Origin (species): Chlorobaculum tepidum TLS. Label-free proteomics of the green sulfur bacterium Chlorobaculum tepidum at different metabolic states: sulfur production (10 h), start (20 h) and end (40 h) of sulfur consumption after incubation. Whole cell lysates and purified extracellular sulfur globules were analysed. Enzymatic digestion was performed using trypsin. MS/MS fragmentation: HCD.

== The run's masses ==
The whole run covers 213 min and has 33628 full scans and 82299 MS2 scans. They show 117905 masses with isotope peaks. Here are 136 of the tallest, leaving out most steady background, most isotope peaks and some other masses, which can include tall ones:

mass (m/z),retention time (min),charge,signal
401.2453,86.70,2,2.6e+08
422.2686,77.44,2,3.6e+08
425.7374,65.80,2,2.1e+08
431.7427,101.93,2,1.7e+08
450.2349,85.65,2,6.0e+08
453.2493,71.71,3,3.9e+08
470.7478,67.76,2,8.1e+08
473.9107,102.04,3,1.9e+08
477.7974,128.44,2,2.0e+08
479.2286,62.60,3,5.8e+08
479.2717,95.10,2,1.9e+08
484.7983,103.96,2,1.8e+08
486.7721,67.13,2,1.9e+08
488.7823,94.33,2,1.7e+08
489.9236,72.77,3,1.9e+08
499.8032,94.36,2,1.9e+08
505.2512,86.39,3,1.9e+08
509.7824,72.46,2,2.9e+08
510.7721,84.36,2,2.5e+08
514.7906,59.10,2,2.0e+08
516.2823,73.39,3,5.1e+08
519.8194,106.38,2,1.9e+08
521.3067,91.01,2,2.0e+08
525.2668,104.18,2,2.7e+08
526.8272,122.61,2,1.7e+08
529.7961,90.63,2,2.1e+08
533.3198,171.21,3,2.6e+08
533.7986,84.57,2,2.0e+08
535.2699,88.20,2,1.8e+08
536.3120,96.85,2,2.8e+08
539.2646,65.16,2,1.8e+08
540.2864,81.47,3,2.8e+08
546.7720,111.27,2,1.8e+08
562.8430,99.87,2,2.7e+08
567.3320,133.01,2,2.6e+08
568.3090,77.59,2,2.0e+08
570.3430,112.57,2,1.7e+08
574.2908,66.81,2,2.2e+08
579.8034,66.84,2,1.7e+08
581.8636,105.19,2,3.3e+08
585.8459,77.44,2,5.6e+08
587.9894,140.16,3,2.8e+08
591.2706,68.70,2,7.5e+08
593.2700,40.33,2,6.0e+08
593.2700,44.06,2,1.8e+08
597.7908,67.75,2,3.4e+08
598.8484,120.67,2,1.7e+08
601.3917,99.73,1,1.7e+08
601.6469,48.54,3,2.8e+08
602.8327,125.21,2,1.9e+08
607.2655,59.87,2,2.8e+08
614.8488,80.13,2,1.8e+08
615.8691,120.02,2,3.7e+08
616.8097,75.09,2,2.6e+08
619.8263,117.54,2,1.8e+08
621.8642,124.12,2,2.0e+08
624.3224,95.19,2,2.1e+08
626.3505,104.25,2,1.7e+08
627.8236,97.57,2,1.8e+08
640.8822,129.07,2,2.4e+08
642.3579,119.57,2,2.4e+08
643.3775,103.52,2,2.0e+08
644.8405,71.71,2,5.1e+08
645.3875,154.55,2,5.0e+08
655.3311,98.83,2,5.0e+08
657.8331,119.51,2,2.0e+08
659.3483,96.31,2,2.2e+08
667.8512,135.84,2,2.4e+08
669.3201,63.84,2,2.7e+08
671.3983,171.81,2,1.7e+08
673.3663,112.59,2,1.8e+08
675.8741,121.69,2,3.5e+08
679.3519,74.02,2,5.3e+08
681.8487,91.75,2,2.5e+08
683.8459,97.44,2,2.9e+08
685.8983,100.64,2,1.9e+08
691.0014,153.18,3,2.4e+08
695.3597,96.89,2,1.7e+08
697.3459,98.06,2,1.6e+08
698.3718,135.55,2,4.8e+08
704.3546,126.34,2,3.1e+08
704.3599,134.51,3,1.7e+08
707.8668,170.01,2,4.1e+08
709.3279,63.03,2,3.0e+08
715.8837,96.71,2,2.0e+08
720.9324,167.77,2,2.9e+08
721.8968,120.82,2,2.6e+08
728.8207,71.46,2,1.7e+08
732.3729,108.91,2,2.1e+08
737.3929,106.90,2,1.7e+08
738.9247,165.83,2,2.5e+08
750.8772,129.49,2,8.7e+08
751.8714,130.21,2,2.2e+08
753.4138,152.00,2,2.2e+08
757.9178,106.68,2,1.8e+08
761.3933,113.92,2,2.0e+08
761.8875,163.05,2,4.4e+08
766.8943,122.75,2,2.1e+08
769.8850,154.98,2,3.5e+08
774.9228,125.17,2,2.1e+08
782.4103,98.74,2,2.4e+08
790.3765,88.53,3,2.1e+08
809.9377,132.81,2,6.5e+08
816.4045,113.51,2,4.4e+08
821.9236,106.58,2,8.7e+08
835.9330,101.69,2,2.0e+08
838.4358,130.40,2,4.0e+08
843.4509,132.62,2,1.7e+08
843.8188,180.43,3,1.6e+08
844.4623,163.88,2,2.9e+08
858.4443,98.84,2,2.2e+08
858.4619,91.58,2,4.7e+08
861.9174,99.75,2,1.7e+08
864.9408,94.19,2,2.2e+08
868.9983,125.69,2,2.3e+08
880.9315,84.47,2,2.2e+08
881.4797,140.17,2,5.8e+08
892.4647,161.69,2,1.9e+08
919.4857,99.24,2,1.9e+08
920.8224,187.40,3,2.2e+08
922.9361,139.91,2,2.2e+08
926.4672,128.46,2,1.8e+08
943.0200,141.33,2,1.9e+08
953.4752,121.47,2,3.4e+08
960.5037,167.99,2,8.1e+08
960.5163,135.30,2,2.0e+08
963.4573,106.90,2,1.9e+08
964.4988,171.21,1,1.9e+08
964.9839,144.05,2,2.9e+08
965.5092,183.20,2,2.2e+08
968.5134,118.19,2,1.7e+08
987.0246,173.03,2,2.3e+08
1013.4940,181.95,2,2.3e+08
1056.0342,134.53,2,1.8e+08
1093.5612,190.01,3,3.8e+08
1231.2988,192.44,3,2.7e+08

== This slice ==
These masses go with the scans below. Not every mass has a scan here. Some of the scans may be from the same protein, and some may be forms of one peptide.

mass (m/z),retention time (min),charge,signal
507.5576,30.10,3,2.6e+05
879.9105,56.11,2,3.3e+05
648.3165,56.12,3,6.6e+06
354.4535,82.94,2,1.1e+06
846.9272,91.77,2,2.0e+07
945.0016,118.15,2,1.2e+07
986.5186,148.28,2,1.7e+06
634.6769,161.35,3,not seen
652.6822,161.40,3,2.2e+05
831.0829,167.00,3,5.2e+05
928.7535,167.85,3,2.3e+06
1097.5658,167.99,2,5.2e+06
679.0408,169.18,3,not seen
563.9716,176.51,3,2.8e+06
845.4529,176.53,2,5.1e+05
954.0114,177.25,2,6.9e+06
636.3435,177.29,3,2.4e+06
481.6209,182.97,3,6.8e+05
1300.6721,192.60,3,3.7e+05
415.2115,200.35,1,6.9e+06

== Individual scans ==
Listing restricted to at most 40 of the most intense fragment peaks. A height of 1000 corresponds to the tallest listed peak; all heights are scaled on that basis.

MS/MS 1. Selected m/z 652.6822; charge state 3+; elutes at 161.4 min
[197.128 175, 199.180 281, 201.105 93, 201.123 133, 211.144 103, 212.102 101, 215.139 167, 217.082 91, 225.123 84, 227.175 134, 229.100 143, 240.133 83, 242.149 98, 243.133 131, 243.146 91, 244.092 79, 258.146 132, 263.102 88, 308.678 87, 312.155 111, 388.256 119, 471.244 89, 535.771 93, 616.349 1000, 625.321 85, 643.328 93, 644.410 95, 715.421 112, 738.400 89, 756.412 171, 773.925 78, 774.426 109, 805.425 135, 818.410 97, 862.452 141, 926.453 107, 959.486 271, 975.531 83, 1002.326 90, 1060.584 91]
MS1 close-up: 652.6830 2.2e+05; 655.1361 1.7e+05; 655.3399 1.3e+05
Peptide call: ILELDTALQDEVPMLQK, probable
Labelled peaks: 388.26 y3 | 616.35 y5 | 308.68 y5++ | 715.42 y6 | 959.49 y8 | 227.18 b2 | 756.41 b7 | 258.15 y2-NH3 | 471.24 y8-H2O++ | 738.40 b7-H2O | 199.18 a2 | 197.13 internal VP | 201.11 internal PM-CO | 215.14 internal LE-CO | 217.08 internal DT | 225.12 internal LE-H2O | 229.10 internal PM | 242.15 internal LQ | 243.13 internal LE | 244.09 internal QD

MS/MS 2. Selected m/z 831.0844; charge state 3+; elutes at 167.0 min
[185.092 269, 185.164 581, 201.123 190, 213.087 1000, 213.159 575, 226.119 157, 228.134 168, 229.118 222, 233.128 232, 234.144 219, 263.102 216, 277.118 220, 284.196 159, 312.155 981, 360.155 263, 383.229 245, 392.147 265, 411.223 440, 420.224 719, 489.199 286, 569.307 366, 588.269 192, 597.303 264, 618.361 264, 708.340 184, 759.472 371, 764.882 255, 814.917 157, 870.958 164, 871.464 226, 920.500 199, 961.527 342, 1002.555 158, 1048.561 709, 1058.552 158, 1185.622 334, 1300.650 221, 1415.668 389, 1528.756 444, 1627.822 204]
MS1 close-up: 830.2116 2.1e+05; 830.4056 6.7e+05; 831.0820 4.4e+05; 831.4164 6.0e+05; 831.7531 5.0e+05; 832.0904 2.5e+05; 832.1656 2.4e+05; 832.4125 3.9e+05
Peptide call: YPDFEVIVLDDHSSDSTLAVLR, secure
Labelled peaks: 759.47 y7 | 961.53 y9 | 1048.56 y10 | 1185.62 y11 | 1300.65 y12 | 1415.67 y13 | 708.34 y13++ | 1528.76 y14 | 764.88 y14++ | 1627.82 y15 | 870.96 y16++ | 920.50 y17++ | 1058.55 y19++ | 233.13 a2 | 284.20 internal LAV | 360.16 internal PDF | 392.15 internal DFE | 489.20 internal PDFE | 588.27 internal PDFEV | 871.46 y16++ 13C

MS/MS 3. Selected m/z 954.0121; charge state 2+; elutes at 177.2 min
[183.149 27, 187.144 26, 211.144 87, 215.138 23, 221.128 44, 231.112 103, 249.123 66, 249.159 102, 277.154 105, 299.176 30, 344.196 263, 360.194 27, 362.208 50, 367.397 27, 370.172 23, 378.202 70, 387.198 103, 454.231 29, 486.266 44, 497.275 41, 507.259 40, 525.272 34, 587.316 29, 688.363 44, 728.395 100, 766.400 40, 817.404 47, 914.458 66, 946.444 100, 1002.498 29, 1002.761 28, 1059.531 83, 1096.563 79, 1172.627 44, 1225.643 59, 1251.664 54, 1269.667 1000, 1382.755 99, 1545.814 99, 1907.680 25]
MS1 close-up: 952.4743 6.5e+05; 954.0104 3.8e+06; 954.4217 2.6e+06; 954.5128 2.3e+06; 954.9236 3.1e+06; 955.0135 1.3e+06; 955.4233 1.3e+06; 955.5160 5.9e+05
Peptide call: FTIYLPLIEETTVPDR, secure
Labelled peaks: 387.20 y3 | 486.27 y4 | 587.32 y5 | 688.36 y6 | 817.40 y7 | 946.44 y8 | 1059.53 y9 | 1172.63 y10 | 1269.67 y11 | 1382.76 y12 | 1545.81 y13 | 249.12 b2 | 362.21 b3 | 525.27 b4 | 370.17 y3-NH3 | 1251.66 y11-H2O | 231.11 b2-H2O | 344.20 b3-H2O | 507.26 b4-H2O | 221.13 a2 | 497.28 a4 | 183.15 internal LP-CO | 187.14 internal TI-CO | 211.14 internal LP | 215.14 internal TI | 249.16 internal IY-CO | 277.15 internal IY | 360.19 internal TIY-H2O | 378.20 internal TIY

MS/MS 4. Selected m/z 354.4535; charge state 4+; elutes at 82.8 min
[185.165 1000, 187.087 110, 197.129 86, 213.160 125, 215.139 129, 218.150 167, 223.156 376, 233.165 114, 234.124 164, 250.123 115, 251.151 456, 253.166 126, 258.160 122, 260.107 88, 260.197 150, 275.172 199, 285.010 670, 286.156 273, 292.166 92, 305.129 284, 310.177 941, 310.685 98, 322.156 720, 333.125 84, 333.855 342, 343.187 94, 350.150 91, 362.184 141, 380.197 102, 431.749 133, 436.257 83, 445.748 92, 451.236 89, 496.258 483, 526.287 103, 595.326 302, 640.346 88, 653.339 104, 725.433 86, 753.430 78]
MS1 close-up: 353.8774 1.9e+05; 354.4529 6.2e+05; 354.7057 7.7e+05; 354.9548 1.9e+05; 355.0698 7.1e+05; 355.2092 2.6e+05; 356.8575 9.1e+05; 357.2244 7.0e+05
Peptide call: IHLELRPGSHGAK, probable
Labelled peaks: 218.15 y2 | 275.17 y3 | 653.34 y7 | 526.29 y10++ | 251.15 b2 | 223.16 a2

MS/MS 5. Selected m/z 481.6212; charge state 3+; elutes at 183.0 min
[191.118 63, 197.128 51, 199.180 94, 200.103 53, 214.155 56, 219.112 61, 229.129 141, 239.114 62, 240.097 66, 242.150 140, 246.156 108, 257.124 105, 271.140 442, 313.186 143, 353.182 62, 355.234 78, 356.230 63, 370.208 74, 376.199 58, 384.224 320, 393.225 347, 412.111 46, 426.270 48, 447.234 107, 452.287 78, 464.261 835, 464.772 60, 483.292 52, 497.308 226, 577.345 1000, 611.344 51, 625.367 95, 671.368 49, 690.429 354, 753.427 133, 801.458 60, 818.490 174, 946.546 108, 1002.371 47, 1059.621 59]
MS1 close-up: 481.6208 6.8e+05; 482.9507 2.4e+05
Peptide call: AAQLIQQLLAFAR, secure
Labelled peaks: 246.16 y2 | 393.23 y3 | 464.26 y4 | 577.35 y5 | 690.43 y6 | 818.49 y7 | 946.55 y8 | 1059.62 y9 | 271.14 b3 | 384.22 b4 | 497.31 b5 | 625.37 b6 | 753.43 b7 | 229.13 y2-NH3 | 376.20 y3-NH3 | 447.23 y4-NH3 | 801.46 y7-NH3 | 356.23 a4 | 191.12 internal AF-CO | 200.10 internal AQ | 214.16 internal QL-CO | 219.11 internal AF | 242.15 internal QL | 257.12 internal QQ | 313.19 internal AQL | 355.23 internal QLI | 370.21 internal IQQ | 426.27 internal AQLI | 483.29 internal QLIQ

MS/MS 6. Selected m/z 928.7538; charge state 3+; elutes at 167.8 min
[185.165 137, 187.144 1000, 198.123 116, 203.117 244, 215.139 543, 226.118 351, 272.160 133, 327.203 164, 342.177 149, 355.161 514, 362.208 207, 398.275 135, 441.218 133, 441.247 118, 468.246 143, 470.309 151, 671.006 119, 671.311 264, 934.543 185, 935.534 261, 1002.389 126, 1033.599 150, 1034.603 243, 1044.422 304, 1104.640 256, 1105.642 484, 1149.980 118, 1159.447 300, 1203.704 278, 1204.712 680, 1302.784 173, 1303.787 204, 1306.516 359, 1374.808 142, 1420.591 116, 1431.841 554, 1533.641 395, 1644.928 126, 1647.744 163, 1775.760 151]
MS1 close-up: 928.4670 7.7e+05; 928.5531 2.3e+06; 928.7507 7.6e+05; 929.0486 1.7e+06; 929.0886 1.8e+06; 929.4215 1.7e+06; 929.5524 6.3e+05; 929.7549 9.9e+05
Peptide call: TIFMSGFPQEINLFDEEDTEHER, probable
Labelled peaks: 441.22 y3 | 671.31 y5 | 1044.42 y8 | 1159.45 y9 | 1306.52 y10 | 1533.64 y12 | 1775.76 y14 | 215.14 b2 | 362.21 b3 | 187.14 a2 | 355.16 internal PQE | 468.25 internal PQEI
Probable co-eluting peptide: IVGGVGAVVAVSTLYPVVR [z=2] - 327.20 b4 | 470.31 y4 | 1033.60 y9 | 1104.64 y10 | 1203.70 y11 | 1302.78 y12

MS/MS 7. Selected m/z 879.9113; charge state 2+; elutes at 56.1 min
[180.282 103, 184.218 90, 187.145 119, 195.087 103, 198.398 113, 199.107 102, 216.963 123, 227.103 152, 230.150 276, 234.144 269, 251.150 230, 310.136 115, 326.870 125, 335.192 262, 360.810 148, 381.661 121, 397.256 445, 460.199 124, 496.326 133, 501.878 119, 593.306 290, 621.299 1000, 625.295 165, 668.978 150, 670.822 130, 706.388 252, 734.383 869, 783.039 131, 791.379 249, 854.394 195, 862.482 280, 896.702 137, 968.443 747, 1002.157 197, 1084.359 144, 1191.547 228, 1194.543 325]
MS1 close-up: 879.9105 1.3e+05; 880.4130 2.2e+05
Peptide call: LTESHGTQNPETETKS, probable
Labelled peaks: 234.14 y2 | 335.19 y3 | 791.38 y7 | 1191.55 y11 | 625.30 b6 | 854.39 b8 | 968.44 b9 | 1194.54 b11 | 187.15 a2

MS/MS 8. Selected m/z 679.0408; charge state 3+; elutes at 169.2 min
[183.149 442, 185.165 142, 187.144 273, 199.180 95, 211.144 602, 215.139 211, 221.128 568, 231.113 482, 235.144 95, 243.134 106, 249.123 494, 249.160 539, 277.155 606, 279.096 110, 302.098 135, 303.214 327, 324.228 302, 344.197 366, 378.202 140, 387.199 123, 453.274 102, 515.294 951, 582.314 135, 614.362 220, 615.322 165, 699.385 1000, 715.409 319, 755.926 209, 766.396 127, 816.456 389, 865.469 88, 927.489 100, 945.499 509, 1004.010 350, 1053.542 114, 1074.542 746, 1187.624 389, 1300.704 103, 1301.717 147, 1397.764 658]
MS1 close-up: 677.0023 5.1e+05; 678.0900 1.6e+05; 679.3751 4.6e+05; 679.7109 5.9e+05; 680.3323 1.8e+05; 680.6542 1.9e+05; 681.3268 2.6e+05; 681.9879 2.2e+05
Against scan 3, this peptide measures about 128.09 Da heavier. The peaks in common include that scan's b2. Shifted by that mass: that scan's y3 to 515.29 (y4 here), y4 to 614.36 (y5 here), y5 to 715.41 (y6 here), y6 to 816.46 (y7 here), y7 to 945.50 (y8 here).
Peptide call: FTIYLPLIEETTVPDRK, secure
Labelled peaks: 303.21 y2 | 515.29 y4 | 614.36 y5 | 715.41 y6 | 816.46 y7 | 945.50 y8 | 1074.54 y9 | 1187.62 y10 | 1300.70 y11 | 1397.76 y12 | 699.39 y12++ | 755.93 y13++ | 249.12 b2 | 927.49 y8-H2O | 231.11 b2-H2O | 344.20 b3-H2O | 221.13 a2 | 183.15 internal LP-CO | 187.14 internal TI-CO | 211.14 internal LP | 215.14 internal TI | 243.13 internal IE | 249.16 internal IY-CO | 277.16 internal IY | 324.23 internal LPL | 378.20 internal TIY | 582.31 internal PLIEE | 1301.72 y11 13C

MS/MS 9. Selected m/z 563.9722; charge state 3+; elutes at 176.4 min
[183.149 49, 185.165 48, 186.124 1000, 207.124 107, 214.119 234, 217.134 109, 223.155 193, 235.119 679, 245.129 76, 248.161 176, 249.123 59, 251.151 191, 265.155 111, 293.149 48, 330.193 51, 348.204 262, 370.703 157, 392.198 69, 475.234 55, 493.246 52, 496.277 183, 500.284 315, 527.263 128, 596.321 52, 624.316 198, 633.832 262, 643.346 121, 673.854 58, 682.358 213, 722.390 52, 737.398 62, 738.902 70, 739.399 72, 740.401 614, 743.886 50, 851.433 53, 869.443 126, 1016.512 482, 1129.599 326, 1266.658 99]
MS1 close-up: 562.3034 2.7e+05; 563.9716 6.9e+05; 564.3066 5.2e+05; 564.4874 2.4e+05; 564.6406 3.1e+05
Peptide call: NVLPHIFEPFFTTK, secure
Labelled peaks: 248.16 y2 | 496.28 y4 | 643.35 y5 | 740.40 y6 | 370.70 y6++ | 869.44 y7 | 1016.51 y8 | 1129.60 y9 | 1266.66 y10 | 633.83 y10++ | 682.36 y11++ | 738.90 y12++ | 214.12 b2 | 722.39 y6-H2O | 851.43 y7-H2O | 186.12 a2 | 207.12 internal PH-CO | 217.13 internal PF-CO | 223.16 internal HI-CO | 235.12 internal PH | 245.13 internal PF | 249.12 internal FT | 251.15 internal HI | 348.20 internal LPH | 392.20 internal PFF | 493.25 internal PFFT | 527.26 internal HIFE | 624.32 internal PHIFE | 739.40 y12++ 13C

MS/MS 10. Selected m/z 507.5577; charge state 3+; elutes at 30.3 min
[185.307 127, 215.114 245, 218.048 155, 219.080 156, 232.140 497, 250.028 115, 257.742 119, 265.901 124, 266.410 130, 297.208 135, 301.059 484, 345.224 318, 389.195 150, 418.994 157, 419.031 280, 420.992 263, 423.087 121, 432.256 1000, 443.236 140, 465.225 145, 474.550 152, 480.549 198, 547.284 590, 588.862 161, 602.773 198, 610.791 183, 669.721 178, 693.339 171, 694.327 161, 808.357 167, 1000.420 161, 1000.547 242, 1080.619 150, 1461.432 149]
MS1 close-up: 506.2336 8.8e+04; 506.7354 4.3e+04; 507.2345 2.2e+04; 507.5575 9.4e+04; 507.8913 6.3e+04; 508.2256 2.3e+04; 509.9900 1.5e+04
Peptide call: AM(+15.99)QHTQNM(+15.99)DSIGR, secure
Labelled peaks: 232.14 y2 | 345.22 y3 | 432.26 y4 | 547.28 y5 | 808.36 y7 | 219.08 b2 | 215.11 y2-NH3

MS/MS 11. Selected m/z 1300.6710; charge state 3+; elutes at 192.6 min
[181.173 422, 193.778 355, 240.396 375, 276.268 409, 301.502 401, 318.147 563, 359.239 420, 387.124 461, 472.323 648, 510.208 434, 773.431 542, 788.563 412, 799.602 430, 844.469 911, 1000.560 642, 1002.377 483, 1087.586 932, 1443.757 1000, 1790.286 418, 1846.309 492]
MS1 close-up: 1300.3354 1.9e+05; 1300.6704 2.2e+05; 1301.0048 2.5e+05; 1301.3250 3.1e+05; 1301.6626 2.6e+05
Peptide call: VM(+15.99)AILEVGNKPANYDQNDIQLLNELSGVAWDIIAR selected as M+1, uncertain
Labelled peaks: 359.24 y3 | 472.32 y4 | 773.43 y6 | 844.47 y7 | 1000.56 y9 | 1087.59 y10 | 1443.76 y13 | 318.15 b3

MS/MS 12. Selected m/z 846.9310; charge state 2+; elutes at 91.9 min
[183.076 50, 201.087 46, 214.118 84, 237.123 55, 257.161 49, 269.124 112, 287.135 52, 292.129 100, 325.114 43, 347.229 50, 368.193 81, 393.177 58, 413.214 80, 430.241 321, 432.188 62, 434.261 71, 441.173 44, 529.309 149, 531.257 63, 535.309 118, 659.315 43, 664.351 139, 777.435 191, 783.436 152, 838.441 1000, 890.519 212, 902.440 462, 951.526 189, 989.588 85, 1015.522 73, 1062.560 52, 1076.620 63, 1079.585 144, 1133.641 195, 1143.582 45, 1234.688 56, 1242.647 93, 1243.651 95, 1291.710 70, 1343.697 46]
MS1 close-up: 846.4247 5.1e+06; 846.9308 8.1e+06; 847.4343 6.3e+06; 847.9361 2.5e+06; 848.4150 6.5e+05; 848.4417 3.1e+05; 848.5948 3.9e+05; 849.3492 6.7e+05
Peptide call: EASNGTGSVIIETSSIK, probable
Labelled peaks: 347.23 y3 | 434.26 y4 | 535.31 y5 | 664.35 y6 | 777.44 y7 | 890.52 y8 | 989.59 y9 | 1076.62 y10 | 1133.64 y11 | 1234.69 y12 | 1291.71 y13 | 201.09 b2 | 183.08 b2-H2O | 441.17 b5-H2O
Probable co-eluting peptide: VGGATYQIPM(+15.99)EVPASR [z=2] - 214.12 b3 | 430.24 y4 | 529.31 y5 | 902.44 y8 | 1015.52 y9 | 1143.58 y10

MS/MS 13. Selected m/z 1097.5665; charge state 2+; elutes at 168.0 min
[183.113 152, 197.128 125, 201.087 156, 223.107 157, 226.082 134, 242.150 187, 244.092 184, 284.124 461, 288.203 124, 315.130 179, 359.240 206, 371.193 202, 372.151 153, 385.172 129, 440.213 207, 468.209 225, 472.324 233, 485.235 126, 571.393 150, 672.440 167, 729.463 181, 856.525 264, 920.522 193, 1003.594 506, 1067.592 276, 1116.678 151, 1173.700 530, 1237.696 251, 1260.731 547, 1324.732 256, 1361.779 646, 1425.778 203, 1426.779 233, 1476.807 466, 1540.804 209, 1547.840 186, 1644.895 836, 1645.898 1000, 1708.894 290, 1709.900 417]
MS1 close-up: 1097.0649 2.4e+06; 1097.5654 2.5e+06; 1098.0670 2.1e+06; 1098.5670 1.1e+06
Peptide call: unknown
Part of the spectrum fits: LGAENPADTSGLFTM(+15.99)TVLALR [z=2] - 242.15 b3 | 288.20 y2 | 359.24 y3 | 371.19 b4 | 472.32 y4 | 485.24 b5 | 571.39 y5 | 672.44 y6 | 920.52 y8 | 1067.59 y9 | 1237.70 y11 | 1324.73 y12 | 1425.78 y13 | 1540.80 y14 | 1708.89 y16

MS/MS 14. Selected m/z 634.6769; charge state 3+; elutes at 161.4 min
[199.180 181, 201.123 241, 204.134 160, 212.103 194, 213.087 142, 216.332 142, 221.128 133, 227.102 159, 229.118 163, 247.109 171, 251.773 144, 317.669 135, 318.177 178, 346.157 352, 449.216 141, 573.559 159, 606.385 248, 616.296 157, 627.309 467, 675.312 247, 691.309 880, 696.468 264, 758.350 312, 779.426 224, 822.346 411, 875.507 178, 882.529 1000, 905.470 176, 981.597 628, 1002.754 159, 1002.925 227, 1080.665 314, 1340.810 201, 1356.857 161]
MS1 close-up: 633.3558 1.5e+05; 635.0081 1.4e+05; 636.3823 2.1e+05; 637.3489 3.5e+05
Peptide call: KIDLLLADVVMPEM(+15.99)NGK, uncertain; else KIDLLLADVVM(+15.99)PEMNGK, outside chance
Labelled peaks (first sequence): 204.13 y2 | 318.18 y3 | 691.31 y6 | 346.16 y6++ | 822.35 y7 | 696.47 b6 | 882.53 b8 | 981.60 b9 | 1080.67 b10 | 627.31 y6-CH4SO | 758.35 y7-CH4SO | 201.12 internal ID-CO | 227.10 internal PE | 229.12 internal ID

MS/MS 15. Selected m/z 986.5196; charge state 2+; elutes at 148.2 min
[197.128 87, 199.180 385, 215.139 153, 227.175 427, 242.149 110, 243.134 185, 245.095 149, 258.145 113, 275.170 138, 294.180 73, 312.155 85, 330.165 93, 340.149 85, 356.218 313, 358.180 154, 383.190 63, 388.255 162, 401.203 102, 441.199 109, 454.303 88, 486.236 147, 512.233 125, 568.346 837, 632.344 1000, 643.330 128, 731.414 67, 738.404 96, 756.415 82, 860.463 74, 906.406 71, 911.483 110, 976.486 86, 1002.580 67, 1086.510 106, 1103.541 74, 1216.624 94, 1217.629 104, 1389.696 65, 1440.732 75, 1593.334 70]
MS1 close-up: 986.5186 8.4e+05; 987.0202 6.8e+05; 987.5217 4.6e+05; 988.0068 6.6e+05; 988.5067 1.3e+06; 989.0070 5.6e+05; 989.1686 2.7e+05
Relative to scan 1, this peptide measures about 16.00 Da heavier. Shared peaks include scan 1's b2, b7 and y3. Moved by the same mass: scan 1's y5 to 632.34, y6 to 731.41.
Peptide call: ILELDTALQDEVPM(+15.99)LQK, secure
Labelled peaks: 275.17 y2 | 388.26 y3 | 632.34 y5 | 731.41 y6 | 860.46 y7 | 1103.54 y9 | 1216.62 y10 | 227.18 b2 | 356.22 b3 | 756.42 b7 | 258.15 y2-NH3 | 568.35 y5-CH4SO | 911.48 y8-CH4SO | 1086.51 y9-NH3 | 738.40 b7-H2O | 199.18 a2 | 197.13 internal VP | 215.14 internal LE-CO | 242.15 internal LQ | 243.13 internal LE | 245.10 internal PM(+15.99) | 312.16 internal LDT-H2O | 330.17 internal LDT | 358.18 internal PM(+15.99)L | 401.20 internal LDTA | 441.20 internal DEVP | 486.24 internal PM(+15.99)LQ | 1217.63 y10 13C

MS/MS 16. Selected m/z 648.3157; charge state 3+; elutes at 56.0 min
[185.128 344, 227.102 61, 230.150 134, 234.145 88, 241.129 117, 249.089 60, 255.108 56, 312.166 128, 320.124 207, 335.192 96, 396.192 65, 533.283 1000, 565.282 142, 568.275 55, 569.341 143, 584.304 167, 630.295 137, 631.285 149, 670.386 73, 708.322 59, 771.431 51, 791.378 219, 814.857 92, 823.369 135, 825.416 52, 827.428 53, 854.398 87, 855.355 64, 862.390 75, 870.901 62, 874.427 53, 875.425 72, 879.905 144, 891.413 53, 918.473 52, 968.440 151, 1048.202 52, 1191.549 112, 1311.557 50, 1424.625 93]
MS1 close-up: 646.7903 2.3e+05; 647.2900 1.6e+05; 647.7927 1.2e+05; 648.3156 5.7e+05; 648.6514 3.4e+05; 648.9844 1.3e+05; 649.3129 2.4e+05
Compared with scan 7, this peptide measures about 184.12 Da heavier. The two peak together, so the shorter may have broken off the longer in the ion source. The peaks in common include scan 7's y2, y3, y7 and y11.
Peptide call: AILTESHGTQNPETETKS, probable
Labelled peaks: 234.15 y2 | 335.19 y3 | 565.28 y5 | 791.38 y7 | 396.19 y7++ | 1191.55 y11 | 708.32 y13++ | 823.37 y15++ | 879.91 y16++ | 185.13 b2 | 814.86 y15-NH3++ | 870.90 y16-H2O++ | 568.28 b11-NH3++
Probable co-eluting peptide: M(+15.99)TEM(+15.99)TTPLSPR [z=2] - 249.09 b2 | 569.34 y5 | 670.39 y6 | 771.43 y7 | 918.47 y8

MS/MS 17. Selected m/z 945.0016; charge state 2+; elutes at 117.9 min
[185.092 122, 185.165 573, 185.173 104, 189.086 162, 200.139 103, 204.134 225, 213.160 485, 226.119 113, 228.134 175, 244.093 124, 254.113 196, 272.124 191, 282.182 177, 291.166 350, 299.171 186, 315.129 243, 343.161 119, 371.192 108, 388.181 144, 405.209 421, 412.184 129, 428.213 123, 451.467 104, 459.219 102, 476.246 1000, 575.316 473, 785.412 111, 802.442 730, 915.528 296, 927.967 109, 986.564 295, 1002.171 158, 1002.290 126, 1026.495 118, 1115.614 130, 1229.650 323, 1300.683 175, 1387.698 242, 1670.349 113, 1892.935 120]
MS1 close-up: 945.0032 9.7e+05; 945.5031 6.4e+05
Peptide call: VLSTTSANEAINIVANSGK, secure
Labelled peaks: 204.13 y2 | 291.17 y3 | 405.21 y4 | 476.25 y5 | 575.32 y6 | 802.44 y8 | 915.53 y9 | 986.56 y10 | 1115.61 y11 | 1229.65 y12 | 1300.68 y13 | 213.16 b2 | 388.18 y4-NH3 | 459.22 y5-NH3 | 785.41 y8-NH3 | 282.18 b3-H2O | 185.17 a2 | 189.09 internal ST | 200.14 internal IN-CO | 228.13 internal IN | 244.09 internal NE | 299.17 internal AIN | 315.13 internal ANE | 428.21 internal NEAI

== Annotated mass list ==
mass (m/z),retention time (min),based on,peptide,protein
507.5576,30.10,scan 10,AM(+15.99)QHTQNM(+15.99)DSIGR,histidine kinase (Q8KF01)
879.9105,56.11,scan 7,LTESHGTQNPETETKS,histidine kinase (Q8KF01)
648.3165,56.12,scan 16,AILTESHGTQNPETETKS,histidine kinase (Q8KF01)
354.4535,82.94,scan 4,IHLELRPGSHGAK,histidine kinase (Q8KF01)
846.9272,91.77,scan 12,EASNGTGSVIIETSSIK,histidine kinase (Q8KF01)
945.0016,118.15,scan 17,VLSTTSANEAINIVANSGK,histidine kinase (Q8KF01)
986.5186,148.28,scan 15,ILELDTALQDEVPM(+15.99)LQK,histidine kinase (Q8KF01)
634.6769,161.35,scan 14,KIDLLLADVVMPEM(+15.99)NGK (site uncertain),histidine kinase (Q8KF01)
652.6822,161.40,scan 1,ILELDTALQDEVPMLQK,histidine kinase (Q8KF01)
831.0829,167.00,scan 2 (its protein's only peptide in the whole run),YPDFEVIVLDDHSSDSTLAVLR,Glycosyl transferase (Q8KB11) (rests on one peptide)
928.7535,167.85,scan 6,TIFMSGFPQEINLFDEEDTEHER,histidine kinase (Q8KF01)
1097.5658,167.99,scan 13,unassigned,-
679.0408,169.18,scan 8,FTIYLPLIEETTVPDRK,histidine kinase (Q8KF01)
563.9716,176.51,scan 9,NVLPHIFEPFFTTK,histidine kinase (Q8KF01)
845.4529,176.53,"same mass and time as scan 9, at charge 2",NVLPHIFEPFFTTK,histidine kinase (Q8KF01)
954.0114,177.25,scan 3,FTIYLPLIEETTVPDR,histidine kinase (Q8KF01)
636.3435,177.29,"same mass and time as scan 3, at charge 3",FTIYLPLIEETTVPDR,histidine kinase (Q8KF01)
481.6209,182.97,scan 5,AAQLIQQLLAFAR,histidine kinase (Q8KF01)
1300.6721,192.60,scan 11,VM(+15.99)AILEVGNKPANYDQNDIQLLNELSGVAWDIIAR selected as M+1 (only a guess),"histidine kinase (Q8KF01), if the peptide is right"
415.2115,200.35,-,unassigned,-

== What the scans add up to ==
- Scans 1, 3, 4, 5, 6, 7, 8, 9, 10, 12, 14, 15, 16 and 17: 13 peptides of histidine kinase (CT0531, Q8KF01). These scans cover residues 316-328, 375-387, 395-411, 417-429, 450-466, 499-512, 548-564, 603-638, 653-675 and 693-710 of its 710 residues. Scan 11 may belong here too.